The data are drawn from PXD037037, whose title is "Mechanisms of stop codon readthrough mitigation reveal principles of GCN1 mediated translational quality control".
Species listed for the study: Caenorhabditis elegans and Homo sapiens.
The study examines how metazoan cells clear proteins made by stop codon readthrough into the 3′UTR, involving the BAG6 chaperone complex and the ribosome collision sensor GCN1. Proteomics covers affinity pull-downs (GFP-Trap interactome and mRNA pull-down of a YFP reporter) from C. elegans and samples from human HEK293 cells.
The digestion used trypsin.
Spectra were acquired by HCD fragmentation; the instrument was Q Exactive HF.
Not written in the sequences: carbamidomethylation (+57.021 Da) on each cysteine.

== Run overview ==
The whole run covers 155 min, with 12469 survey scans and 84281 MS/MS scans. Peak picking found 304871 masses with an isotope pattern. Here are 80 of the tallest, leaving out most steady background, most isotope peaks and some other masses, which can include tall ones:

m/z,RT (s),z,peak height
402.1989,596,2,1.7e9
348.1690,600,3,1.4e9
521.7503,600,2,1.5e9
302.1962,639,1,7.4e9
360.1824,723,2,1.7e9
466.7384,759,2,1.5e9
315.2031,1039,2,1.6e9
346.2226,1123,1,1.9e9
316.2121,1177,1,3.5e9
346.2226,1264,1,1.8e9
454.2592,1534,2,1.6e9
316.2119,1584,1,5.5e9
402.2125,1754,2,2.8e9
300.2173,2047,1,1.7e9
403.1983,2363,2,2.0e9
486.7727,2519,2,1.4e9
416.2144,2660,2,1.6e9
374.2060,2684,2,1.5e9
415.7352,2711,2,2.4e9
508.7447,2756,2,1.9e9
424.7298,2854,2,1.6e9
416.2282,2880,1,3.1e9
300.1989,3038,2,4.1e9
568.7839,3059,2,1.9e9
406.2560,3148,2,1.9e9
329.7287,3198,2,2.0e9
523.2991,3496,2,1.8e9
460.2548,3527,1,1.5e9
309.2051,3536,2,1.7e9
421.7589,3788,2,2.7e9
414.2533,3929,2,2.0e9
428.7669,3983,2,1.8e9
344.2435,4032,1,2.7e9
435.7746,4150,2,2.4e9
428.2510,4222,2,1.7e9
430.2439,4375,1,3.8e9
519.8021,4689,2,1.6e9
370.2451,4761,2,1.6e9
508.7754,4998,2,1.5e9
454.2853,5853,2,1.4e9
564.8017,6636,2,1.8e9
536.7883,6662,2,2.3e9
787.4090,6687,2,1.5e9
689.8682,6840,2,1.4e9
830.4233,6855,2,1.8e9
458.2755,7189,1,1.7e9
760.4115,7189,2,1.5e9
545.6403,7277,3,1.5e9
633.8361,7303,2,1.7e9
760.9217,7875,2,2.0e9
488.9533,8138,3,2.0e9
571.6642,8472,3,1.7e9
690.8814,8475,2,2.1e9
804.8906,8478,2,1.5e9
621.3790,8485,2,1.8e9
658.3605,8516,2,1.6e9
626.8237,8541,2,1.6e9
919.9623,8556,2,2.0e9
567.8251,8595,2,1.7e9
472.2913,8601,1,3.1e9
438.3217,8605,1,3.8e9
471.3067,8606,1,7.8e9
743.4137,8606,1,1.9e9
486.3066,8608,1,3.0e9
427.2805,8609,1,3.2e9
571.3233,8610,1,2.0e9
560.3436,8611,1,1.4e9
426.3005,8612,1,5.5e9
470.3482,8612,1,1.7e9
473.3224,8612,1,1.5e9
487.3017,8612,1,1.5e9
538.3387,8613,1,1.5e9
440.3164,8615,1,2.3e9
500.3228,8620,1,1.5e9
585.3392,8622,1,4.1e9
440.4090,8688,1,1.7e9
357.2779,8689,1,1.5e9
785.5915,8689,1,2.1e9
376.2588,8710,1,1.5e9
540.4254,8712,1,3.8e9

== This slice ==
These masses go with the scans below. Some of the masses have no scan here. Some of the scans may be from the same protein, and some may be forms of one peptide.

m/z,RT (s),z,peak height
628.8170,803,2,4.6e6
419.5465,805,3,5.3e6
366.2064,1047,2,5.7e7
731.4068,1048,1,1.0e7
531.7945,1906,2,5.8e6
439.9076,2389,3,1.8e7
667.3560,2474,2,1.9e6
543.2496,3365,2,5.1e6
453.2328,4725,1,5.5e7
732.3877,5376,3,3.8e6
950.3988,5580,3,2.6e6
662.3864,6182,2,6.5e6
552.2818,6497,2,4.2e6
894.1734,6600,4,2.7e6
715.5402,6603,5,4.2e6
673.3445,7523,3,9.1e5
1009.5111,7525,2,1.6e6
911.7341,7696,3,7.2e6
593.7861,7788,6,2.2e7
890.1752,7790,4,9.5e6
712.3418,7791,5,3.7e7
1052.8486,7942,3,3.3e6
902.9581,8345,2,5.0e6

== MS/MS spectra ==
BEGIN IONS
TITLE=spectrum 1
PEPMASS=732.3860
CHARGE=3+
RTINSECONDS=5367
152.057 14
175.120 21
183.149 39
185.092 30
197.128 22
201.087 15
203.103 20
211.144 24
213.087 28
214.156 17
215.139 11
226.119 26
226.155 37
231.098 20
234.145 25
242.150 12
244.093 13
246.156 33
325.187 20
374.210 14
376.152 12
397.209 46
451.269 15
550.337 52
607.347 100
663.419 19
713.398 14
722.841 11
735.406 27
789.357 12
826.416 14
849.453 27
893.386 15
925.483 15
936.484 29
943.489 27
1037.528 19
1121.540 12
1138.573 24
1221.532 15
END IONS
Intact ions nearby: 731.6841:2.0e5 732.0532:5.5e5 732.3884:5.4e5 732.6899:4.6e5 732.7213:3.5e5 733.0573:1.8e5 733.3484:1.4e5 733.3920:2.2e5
Likeliest peptide: ETYPKPQVITTSNGAPIYSK as its M+1 isotope
Confidence: confident, 99%
Source protein: Peroxisomal catalase 1 (ctl-2, Q27487) (or a close relative)
Annotation:
* 234.145 = y2
* 397.209 = y3
* 607.347 = y5
* 735.406 = y7
* 849.453 = y8
* 936.484 = y9
* 1037.528 = y10
* 1138.573 = y11
* 231.098 = b2
* 943.489 = b8
* 1121.540 = y11-NH3
* 213.087 = b2-H2O
* 376.152 = b3-H2O
* 826.416 = b7-H2O
* 925.483 = b8-H2O
* 203.103 = a2
* 183.149 = int. PI-CO
* 197.128 = int. IT-H2O
* 211.144 = int. PI
* 215.139 = int. IT
* 226.119 = int. PQ
* 226.155 = int. PK
* 325.187 = int. PQV
* 374.210 = int. PIY
* 451.269 = int. PKPQ
* 550.337 = int. PKPQV
* 663.419 = int. PKPQVI

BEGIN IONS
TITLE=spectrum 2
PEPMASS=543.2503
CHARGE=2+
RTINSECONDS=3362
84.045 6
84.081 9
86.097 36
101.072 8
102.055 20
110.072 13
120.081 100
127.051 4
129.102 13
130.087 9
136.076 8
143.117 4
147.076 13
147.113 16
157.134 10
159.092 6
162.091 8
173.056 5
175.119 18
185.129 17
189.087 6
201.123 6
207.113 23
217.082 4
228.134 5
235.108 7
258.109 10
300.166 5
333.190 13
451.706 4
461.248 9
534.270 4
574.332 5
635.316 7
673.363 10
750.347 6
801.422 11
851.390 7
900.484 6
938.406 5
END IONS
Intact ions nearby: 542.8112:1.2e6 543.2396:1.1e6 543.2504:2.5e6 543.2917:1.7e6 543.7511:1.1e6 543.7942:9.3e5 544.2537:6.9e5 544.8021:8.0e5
Likeliest peptide: FSTDTSNWK
Confidence: confident, 99%
Source protein: Failed axon connections homolog (faxc-2, Q9NAG5)
Annotation:
* 147.113 = y1
* 333.190 = y2
* 534.270 = y4
* 635.316 = y5
* 750.347 = y6
* 851.390 = y7
* 938.406 = y8
* 235.108 = b2
* 129.102 = y1-H2O
* 130.087 = y1-NH3
* 207.113 = a2
* 189.087 = int. ST
* 217.082 = int. TD
* 84.081 = immonium K-NH3
* 120.081 = immonium F
* 159.092 = immonium W

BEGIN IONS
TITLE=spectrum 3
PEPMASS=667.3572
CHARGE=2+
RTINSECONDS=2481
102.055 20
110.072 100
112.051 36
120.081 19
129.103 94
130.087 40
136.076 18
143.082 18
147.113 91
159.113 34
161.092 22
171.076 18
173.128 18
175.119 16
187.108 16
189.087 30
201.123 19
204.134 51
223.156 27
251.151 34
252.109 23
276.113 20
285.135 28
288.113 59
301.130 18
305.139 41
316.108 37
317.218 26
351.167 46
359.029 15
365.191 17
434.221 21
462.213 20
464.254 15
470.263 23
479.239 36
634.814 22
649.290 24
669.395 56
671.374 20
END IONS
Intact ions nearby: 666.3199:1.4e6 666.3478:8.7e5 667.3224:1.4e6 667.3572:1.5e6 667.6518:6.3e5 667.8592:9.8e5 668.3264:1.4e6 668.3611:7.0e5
Likeliest peptide: FH[Oxidation]HNIPPSALGK
Confidence: unlikely, 20%
Competing matches: FHH[Oxidation]NIPPSALGK [unlikely, 15%]
Source protein: Large ribosomal subunit protein eL33 (rpl-35A, P49180), if the peptide is right
Annotation for the leading candidate:
* 147.113 = y1
* 204.134 = y2
* 317.218 = y3
* 669.395 = y7
* 301.130 = b2
* 129.103 = y1-H2O
* 130.087 = y1-NH3
* 187.108 = y2-NH3
* 365.191 = int. HNI
* 110.072 = immonium H
* 120.081 = immonium F

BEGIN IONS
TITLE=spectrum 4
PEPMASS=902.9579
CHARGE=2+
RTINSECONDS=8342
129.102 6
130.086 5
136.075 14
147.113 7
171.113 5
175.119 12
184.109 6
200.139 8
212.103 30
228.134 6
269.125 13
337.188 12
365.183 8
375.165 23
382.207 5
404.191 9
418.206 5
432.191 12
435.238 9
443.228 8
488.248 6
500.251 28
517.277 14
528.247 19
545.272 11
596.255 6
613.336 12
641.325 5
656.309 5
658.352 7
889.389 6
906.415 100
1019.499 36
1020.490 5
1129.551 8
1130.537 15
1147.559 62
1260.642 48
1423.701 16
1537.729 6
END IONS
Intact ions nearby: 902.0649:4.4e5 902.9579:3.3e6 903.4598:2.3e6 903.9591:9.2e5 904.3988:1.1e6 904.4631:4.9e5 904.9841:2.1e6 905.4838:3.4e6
Likeliest peptide: LGPNYIQLPVN[Deamidated]CPYR
Confidence: probable, 90%
Source protein: Peroxisomal catalase 1 (ctl-2, Q27487) (or a close relative)
Annotation:
* 175.119 = y1
* 435.238 = y3
* 906.415 = y7
* 1019.499 = y8
* 1147.559 = y9
* 1260.642 = y10
* 1423.701 = y11
* 171.113 = b2
* 382.207 = b4
* 545.272 = b5
* 658.352 = b6
* 418.206 = y3-NH3
* 889.389 = y7-NH3
* 1130.537 = y9-NH3
* 365.183 = b4-NH3
* 528.247 = b5-NH3
* 641.325 = b6-NH3
* 517.277 = a5
* 184.109 = int. PN-CO
* 212.103 = int. PN
* 269.125 = int. GPN
* 375.165 = int. PNY
* 432.191 = int. GPNY
* 488.248 = int. PNYI
* 136.075 = immonium Y

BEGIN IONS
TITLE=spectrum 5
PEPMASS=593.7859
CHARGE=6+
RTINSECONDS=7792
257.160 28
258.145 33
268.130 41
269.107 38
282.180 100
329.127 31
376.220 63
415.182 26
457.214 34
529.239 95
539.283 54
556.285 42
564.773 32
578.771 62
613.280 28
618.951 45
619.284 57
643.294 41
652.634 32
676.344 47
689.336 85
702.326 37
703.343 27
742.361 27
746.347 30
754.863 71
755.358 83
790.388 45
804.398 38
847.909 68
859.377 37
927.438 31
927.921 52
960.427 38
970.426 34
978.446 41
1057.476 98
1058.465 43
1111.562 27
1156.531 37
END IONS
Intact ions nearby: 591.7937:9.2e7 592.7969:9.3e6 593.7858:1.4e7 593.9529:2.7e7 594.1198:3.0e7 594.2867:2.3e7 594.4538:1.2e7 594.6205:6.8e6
Likeliest peptide: LSVPTSEWQRGDVFTCSVMHEALHNHYTQK
Confidence: probable, 90%
Annotation:
* 376.220 = y3
* 539.283 = y4
* 676.344 = y5
* 790.388 = y6
* 927.438 = y7
* 1111.562 = y9
* 556.285 = y9++
* 689.336 = y11++
* 754.863 = y12++
* 804.398 = y13++
* 847.909 = y14++
* 927.921 = y15++
* 618.951 = y15+++
* 978.446 = y16++
* 652.634 = y16+++
* 257.160 = y2-H2O
* 258.145 = y2-NH3
* 746.347 = y12-NH3++
* 282.180 = b3-H2O
* 269.107 = int. MH
* 415.182 = int. PTSE
* 457.214 = int. QRGD
* 619.284 = y15+++ isotope
* 755.358 = y12++ isotope

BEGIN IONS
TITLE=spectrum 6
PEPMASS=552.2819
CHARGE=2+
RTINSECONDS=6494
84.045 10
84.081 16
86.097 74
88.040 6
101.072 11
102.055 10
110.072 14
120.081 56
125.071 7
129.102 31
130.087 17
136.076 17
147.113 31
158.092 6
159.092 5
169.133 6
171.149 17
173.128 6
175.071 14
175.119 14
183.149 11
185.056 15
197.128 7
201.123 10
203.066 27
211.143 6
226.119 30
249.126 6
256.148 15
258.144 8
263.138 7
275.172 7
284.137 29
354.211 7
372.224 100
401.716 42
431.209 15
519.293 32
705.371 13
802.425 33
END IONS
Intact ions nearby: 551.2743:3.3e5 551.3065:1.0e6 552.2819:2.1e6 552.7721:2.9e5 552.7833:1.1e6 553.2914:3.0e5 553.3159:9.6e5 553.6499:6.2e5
Likeliest peptide: DSVPWFPQK
Confidence: confident, 99%
Source protein: Phenylalanine-4-hydroxylase (pah-1, P90925)
Annotation:
* 147.113 = y1
* 275.172 = y2
* 372.224 = y3
* 519.293 = y4
* 705.371 = y5
* 802.425 = y6
* 401.716 = y6++
* 203.066 = b2
* 129.102 = y1-H2O
* 130.087 = y1-NH3
* 258.144 = y2-NH3
* 354.211 = y3-H2O
* 185.056 = b2-H2O
* 88.040 = a1
* 175.071 = a2
* 169.133 = int. VP-CO
* 197.128 = int. VP
* 226.119 = int. PQ
* 284.137 = int. PW
* 431.209 = int. PWF
* 84.045 = immonium Q-NH3
* 84.081 = immonium K-NH3
* 101.072 = immonium Q
* 120.081 = immonium F
* 159.092 = immonium W

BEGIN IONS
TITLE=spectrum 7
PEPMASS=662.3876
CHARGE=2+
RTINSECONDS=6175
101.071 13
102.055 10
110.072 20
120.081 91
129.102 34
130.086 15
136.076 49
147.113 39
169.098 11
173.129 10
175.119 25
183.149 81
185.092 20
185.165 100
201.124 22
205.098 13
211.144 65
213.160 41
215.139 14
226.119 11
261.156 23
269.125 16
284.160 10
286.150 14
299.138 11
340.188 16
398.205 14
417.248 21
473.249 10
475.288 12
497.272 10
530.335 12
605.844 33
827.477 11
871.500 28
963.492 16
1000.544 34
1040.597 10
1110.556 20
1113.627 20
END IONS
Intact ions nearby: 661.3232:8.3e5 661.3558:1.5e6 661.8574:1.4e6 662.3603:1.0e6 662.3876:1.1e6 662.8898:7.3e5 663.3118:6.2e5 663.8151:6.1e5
Likeliest peptide: IPLEGGVQIGNVK
Confidence: confident, 99%
Source protein: ABC transmembrane type-1 domain-containing protein (haf-3, O17895)
Annotation:
* 147.113 = y1
* 417.248 = y4
* 530.335 = y5
* 871.500 = y9
* 1000.544 = y10
* 1113.627 = y11
* 605.844 = y12++
* 211.144 = b2
* 129.102 = y1-H2O
* 130.086 = y1-NH3
* 183.149 = a2
* 340.188 = int. PLE
* 101.071 = immonium Q
* 102.055 = immonium E

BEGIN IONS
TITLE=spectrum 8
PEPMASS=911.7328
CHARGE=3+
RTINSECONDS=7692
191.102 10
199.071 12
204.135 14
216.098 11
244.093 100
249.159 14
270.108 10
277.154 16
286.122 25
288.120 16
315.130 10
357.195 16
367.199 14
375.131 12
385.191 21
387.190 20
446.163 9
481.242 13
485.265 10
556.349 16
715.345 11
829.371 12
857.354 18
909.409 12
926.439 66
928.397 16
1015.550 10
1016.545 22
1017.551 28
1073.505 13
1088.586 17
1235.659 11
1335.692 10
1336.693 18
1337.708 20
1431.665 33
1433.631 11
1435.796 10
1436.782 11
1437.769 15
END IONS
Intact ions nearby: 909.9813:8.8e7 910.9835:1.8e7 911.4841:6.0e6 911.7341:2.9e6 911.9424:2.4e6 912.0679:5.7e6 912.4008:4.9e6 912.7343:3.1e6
Likeliest peptide: DGAMAYDNQQHAPNFFPNSFNYGK
Confidence: probable, 90%
Source protein: Peroxisomal catalase 1 (ctl-2, Q27487)
Annotation:
* 204.135 = y2
* 367.199 = y3
* 481.242 = y4
* 715.345 = y6
* 829.371 = y7
* 926.439 = y8
* 1073.505 = y9
* 1431.665 = y12
* 244.093 = b3
* 375.131 = b4
* 446.163 = b5
* 909.409 = y8-NH3
* 216.098 = a3

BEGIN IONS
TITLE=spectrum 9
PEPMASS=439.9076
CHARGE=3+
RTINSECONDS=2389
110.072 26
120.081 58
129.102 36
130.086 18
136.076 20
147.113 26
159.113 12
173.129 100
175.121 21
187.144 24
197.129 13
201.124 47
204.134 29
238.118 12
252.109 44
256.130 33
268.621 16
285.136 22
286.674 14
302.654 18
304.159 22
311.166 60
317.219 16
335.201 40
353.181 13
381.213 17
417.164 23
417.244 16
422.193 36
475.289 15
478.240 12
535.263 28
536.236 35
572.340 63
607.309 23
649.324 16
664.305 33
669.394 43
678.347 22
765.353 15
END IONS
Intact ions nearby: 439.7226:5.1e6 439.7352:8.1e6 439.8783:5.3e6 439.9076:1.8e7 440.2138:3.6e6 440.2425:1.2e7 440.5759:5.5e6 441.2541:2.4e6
Likeliest peptide: FHHNIPPSALGK
Confidence: confident, 99%
Source protein: Large ribosomal subunit protein eL33 (rpl-35A, P49180)
Annotation:
* 147.113 = y1
* 204.134 = y2
* 317.219 = y3
* 159.113 = y3++
* 475.289 = y5
* 572.340 = y6
* 286.674 = y6++
* 669.394 = y7
* 335.201 = y7++
* 285.136 = b2
* 422.193 = b3
* 536.236 = b4
* 268.621 = b4++
* 649.324 = b5
* 129.102 = y1-H2O
* 130.086 = y1-NH3
* 238.118 = int. PSA-H2O
* 252.109 = int. HN
* 256.130 = int. PSA
* 353.181 = int. PPSA
* 110.072 = immonium H
* 120.081 = immonium F

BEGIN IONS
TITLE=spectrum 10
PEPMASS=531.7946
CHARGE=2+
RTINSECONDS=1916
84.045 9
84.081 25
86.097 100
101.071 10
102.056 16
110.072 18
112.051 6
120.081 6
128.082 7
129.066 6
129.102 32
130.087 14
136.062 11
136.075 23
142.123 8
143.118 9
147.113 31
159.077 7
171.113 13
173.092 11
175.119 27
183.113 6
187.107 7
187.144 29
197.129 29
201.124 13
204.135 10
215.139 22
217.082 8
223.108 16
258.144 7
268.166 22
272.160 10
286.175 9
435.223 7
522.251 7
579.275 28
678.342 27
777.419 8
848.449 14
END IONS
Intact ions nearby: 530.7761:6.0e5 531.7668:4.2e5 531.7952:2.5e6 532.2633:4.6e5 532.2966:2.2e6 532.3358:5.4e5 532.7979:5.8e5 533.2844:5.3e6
Likeliest peptide: ITAVVGSSGSGK
Confidence: confident, 99%
Source protein: ABC transmembrane type-1 domain-containing protein (haf-3, O17895)
Annotation:
* 147.113 = y1
* 204.135 = y2
* 435.223 = y5
* 522.251 = y6
* 579.275 = y7
* 678.342 = y8
* 848.449 = y10
* 215.139 = b2
* 286.175 = b3
* 129.102 = y1-H2O
* 130.087 = y1-NH3
* 187.107 = y2-NH3
* 197.129 = b2-H2O
* 268.166 = b3-H2O
* 187.144 = a2
* 143.118 = int. AV-CO
* 171.113 = int. AV
* 173.092 = int. TA
* 272.160 = int. TAV
* 84.081 = immonium K-NH3
* 86.097 = immonium L/I

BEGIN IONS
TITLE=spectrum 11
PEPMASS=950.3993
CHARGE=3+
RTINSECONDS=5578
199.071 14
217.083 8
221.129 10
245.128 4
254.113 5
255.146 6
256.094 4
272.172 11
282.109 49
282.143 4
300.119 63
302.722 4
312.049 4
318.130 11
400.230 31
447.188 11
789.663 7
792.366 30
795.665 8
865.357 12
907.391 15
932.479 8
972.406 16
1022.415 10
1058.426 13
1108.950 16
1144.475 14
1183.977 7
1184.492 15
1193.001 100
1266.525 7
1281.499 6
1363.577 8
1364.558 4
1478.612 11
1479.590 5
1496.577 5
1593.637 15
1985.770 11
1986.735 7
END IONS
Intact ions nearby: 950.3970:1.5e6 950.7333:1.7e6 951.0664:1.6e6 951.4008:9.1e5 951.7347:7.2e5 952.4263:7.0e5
Likeliest peptide: DTTFPATGDVDRYESGDDN[Deamidated]NYDQPR
Confidence: confident, 98%
Source protein: Peroxisomal catalase 1 (ctl-2, Q27487)
Annotation:
* 272.172 = y2
* 400.230 = y3
* 792.366 = y6
* 907.391 = y7
* 1022.415 = y8
* 1281.499 = y11
* 865.357 = y14++
* 972.406 = y16++
* 1058.426 = y18++
* 1108.950 = y19++
* 1144.475 = y20++
* 1193.001 = y21++
* 1266.525 = y22++
* 217.083 = b2
* 318.130 = b3
* 255.146 = y2-NH3
* 1184.492 = y21-NH3++
* 199.071 = b2-H2O
* 300.119 = b3-H2O
* 447.188 = b4-H2O
* 245.128 = int. FP

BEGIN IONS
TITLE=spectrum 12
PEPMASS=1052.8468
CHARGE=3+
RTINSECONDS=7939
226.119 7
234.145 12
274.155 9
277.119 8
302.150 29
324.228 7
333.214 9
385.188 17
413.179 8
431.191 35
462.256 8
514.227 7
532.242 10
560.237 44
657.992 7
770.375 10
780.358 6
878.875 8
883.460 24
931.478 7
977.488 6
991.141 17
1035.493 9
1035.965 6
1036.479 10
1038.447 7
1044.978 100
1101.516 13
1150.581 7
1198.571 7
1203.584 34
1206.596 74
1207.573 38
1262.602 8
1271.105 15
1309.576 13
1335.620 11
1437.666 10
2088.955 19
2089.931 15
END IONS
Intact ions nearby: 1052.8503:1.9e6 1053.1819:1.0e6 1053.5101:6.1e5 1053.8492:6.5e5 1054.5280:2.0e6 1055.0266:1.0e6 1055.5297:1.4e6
Likeliest peptide: IAPGFEEPLIPQAPRDDGTLAECSEEVSK as its M+1 isotope
Confidence: probable, 90%
Source protein: Microtubule-associated protein homolog maph-1.1 (maph-1.1, P91859)
Annotation:
* 234.145 = y2
* 333.214 = y3
* 462.256 = y4
* 1038.447 = y9
* 1309.576 = y12
* 2088.955 = y19
* 1044.978 = y19++
* 1101.516 = y20++
* 1206.596 = y22++
* 1271.105 = y23++
* 1335.620 = y24++
* 1437.666 = y26++
* 991.141 = y27+++
* 1035.965 = y19-H2O++
* 1036.479 = y19-NH3++
* 1262.602 = y23-NH3++
* 1150.581 = b22-H2O++
* 226.119 = int. PQ
* 277.119 = int. FE
* 302.150 = int. PGF
* 324.228 = int. PLI
* 431.191 = int. PGFE
* 560.237 = int. PGFEE

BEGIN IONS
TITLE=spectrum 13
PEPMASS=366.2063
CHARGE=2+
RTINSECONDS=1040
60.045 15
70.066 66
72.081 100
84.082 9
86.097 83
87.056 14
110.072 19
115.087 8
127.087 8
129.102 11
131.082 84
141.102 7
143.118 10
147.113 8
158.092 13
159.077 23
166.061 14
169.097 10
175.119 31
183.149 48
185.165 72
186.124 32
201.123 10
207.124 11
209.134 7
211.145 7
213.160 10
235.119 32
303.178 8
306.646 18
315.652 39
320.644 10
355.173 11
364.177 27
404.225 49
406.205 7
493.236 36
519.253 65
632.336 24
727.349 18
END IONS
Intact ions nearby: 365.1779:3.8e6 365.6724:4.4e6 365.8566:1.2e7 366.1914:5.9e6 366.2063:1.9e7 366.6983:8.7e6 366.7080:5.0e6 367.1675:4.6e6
Likeliest peptide: VLDTGAR
Confidence: confident, 99%
Source protein: Peroxisomal catalase 1 (ctl-2, Q27487)
Annotation:
* 175.119 = y1
* 303.178 = y3
* 404.225 = y4
* 519.253 = y5
* 632.336 = y6
* 213.160 = b2
* 158.092 = y1-NH3
* 185.165 = a2
* 131.082 = int. TG-CO
* 159.077 = int. TG
* 72.081 = immonium V
* 86.097 = immonium L/I

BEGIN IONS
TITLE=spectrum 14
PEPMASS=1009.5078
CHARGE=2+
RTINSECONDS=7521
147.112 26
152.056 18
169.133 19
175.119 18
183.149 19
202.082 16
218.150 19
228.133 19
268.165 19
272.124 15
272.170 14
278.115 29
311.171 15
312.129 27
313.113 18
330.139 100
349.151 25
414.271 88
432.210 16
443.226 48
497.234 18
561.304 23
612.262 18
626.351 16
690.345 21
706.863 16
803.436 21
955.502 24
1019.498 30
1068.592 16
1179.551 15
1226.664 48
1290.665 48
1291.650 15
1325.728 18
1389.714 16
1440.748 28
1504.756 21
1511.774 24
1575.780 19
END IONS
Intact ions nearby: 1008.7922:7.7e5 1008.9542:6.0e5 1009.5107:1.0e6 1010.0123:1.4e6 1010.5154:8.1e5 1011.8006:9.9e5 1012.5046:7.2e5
Likeliest peptide: NSQLADVGTLSEIEM[Oxidation]PVAK
Confidence: confident, 99%
Source protein: Small ribosomal subunit protein mS29 (dap-3, G5EFC8)
Annotation:
* 147.112 = y1
* 218.150 = y2
* 414.271 = y4
* 561.304 = y5
* 690.345 = y6
* 803.436 = y7
* 1019.498 = y9
* 1290.665 = y12
* 1389.714 = y13
* 1504.756 = y14
* 1575.780 = y15
* 202.082 = b2
* 330.139 = b3
* 443.226 = b4
* 626.351 = y6-CH4SO
* 955.502 = y9-CH4SO
* 1068.592 = y10-CH4SO
* 1226.664 = y12-CH4SO
* 1325.728 = y13-CH4SO
* 1440.748 = y14-CH4SO
* 312.129 = b3-H2O
* 313.113 = b3-NH3
* 497.234 = b5-NH3
* 612.262 = b6-NH3
* 268.165 = int. PVA
* 272.124 = int. DVG

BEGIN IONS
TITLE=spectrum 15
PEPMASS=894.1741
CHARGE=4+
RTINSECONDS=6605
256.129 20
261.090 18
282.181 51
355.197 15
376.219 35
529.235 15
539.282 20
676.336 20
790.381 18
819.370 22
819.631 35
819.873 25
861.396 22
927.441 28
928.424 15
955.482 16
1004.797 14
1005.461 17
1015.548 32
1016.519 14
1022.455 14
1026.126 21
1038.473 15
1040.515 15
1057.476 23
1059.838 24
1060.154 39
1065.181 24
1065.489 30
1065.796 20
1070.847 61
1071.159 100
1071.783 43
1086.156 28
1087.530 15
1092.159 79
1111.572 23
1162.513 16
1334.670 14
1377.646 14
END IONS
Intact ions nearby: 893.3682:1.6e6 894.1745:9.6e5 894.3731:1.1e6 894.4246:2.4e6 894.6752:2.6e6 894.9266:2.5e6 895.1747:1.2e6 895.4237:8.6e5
Compared with scan 5, the neutral mass is about 16.00 Da heavier. Shared peaks include scan 5's y3, y4, y5, y6, y7 and y9.
Likeliest peptide: LSVPTSEWQRGDVFTCSVM[Oxidation]HEALHNHYTQK
Confidence: probable, 90%
Annotation:
* 376.219 = y3
* 539.282 = y4
* 676.336 = y5
* 790.381 = y6
* 927.441 = y7
* 1040.515 = y8
* 1111.572 = y9
* 1377.646 = y11
* 1026.126 = y25+++
* 1092.159 = y27+++
* 819.370 = y27++++
* 282.181 = b3-H2O

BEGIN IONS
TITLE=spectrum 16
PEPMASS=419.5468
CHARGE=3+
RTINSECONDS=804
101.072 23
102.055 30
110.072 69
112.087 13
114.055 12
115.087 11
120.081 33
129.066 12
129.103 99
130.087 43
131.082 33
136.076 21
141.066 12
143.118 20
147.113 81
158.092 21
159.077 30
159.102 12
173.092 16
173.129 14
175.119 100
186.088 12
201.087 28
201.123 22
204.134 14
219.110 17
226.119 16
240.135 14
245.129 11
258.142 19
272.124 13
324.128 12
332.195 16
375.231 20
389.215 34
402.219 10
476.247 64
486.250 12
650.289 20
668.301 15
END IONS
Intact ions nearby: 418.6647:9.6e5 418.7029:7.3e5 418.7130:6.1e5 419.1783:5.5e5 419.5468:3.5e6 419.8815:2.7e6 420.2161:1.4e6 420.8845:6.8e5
Likeliest peptide: VGEHGSTLSGGQK
Confidence: confident, 99%
Source protein: ABC transmembrane type-1 domain-containing protein (haf-3, O17895)
Annotation:
* 147.113 = y1
* 332.195 = y3
* 389.215 = y4
* 476.247 = y5
* 486.250 = y10++
* 668.301 = b7
* 130.087 = y1-NH3
* 650.289 = b7-H2O
* 129.103 = a2
* 258.142 = a3
* 158.092 = int. GQ-CO
* 173.129 = int. LS-CO
* 186.088 = int. GQ
* 201.123 = int. LS
* 324.128 = int. GEH
* 101.072 = immonium Q
* 102.055 = immonium E
* 110.072 = immonium H

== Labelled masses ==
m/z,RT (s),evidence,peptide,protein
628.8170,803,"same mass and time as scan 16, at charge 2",VGEHGSTLSGGQK,haf-3
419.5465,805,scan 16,VGEHGSTLSGGQK,haf-3
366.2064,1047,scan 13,VLDTGAR,ctl-2
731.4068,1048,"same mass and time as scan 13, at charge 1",VLDTGAR,ctl-2
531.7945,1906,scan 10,ITAVVGSSGSGK,haf-3
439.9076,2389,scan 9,FHHNIPPSALGK,rpl-35A
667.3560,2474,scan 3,FH[Oxidation]HNIPPSALGK (only a guess),"rpl-35A, if the peptide is right"
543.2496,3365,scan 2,FSTDTSNWK,faxc-2
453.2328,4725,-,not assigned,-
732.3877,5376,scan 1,ETYPKPQVITTSNGAPIYSK as its M+1 isotope,ctl-2 (or a close relative)
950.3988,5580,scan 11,DTTFPATGDVDRYESGDDN[Deamidated]NYDQPR,ctl-2
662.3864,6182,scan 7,IPLEGGVQIGNVK,haf-3
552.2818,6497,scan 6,DSVPWFPQK,pah-1
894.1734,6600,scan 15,LSVPTSEWQRGDVFTCSVM[Oxidation]HEALHNHYTQK,-
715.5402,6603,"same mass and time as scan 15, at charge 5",LSVPTSEWQRGDVFTCSVM[Oxidation]HEALHNHYTQK,-
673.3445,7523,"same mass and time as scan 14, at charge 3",NSQLADVGTLSEIEM[Oxidation]PVAK,dap-3
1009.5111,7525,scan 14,NSQLADVGTLSEIEM[Oxidation]PVAK,dap-3
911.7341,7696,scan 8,DGAMAYDNQQHAPNFFPNSFNYGK,ctl-2
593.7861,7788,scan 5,LSVPTSEWQRGDVFTCSVMHEALHNHYTQK,-
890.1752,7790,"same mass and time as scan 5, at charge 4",LSVPTSEWQRGDVFTCSVMHEALHNHYTQK,-
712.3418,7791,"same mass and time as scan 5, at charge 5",LSVPTSEWQRGDVFTCSVMHEALHNHYTQK,-
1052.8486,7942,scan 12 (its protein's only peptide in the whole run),IAPGFEEPLIPQAPRDDGTLAECSEEVSK as its M+1 isotope,maph-1.1 (rests on one peptide)
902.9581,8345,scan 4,LGPNYIQLPVN[Deamidated]CPYR,ctl-2 (or a close relative)

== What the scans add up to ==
- Scans 1, 4, 8, 11 and 13: 5 peptides of Peroxisomal catalase 1 (ctl-2, Q27487). These scans cover residues 15-34, 362-376, 385-408, 415-439 and 445-451 of its 500 residues. 2 of the peptides could also come from a close relative.
- Scans 7, 10 and 16: 3 peptides of ABC transmembrane type-1 domain-containing protein (haf-3, O17895). These scans cover residues 400-412, 443-454 and 548-560 of its 666 residues.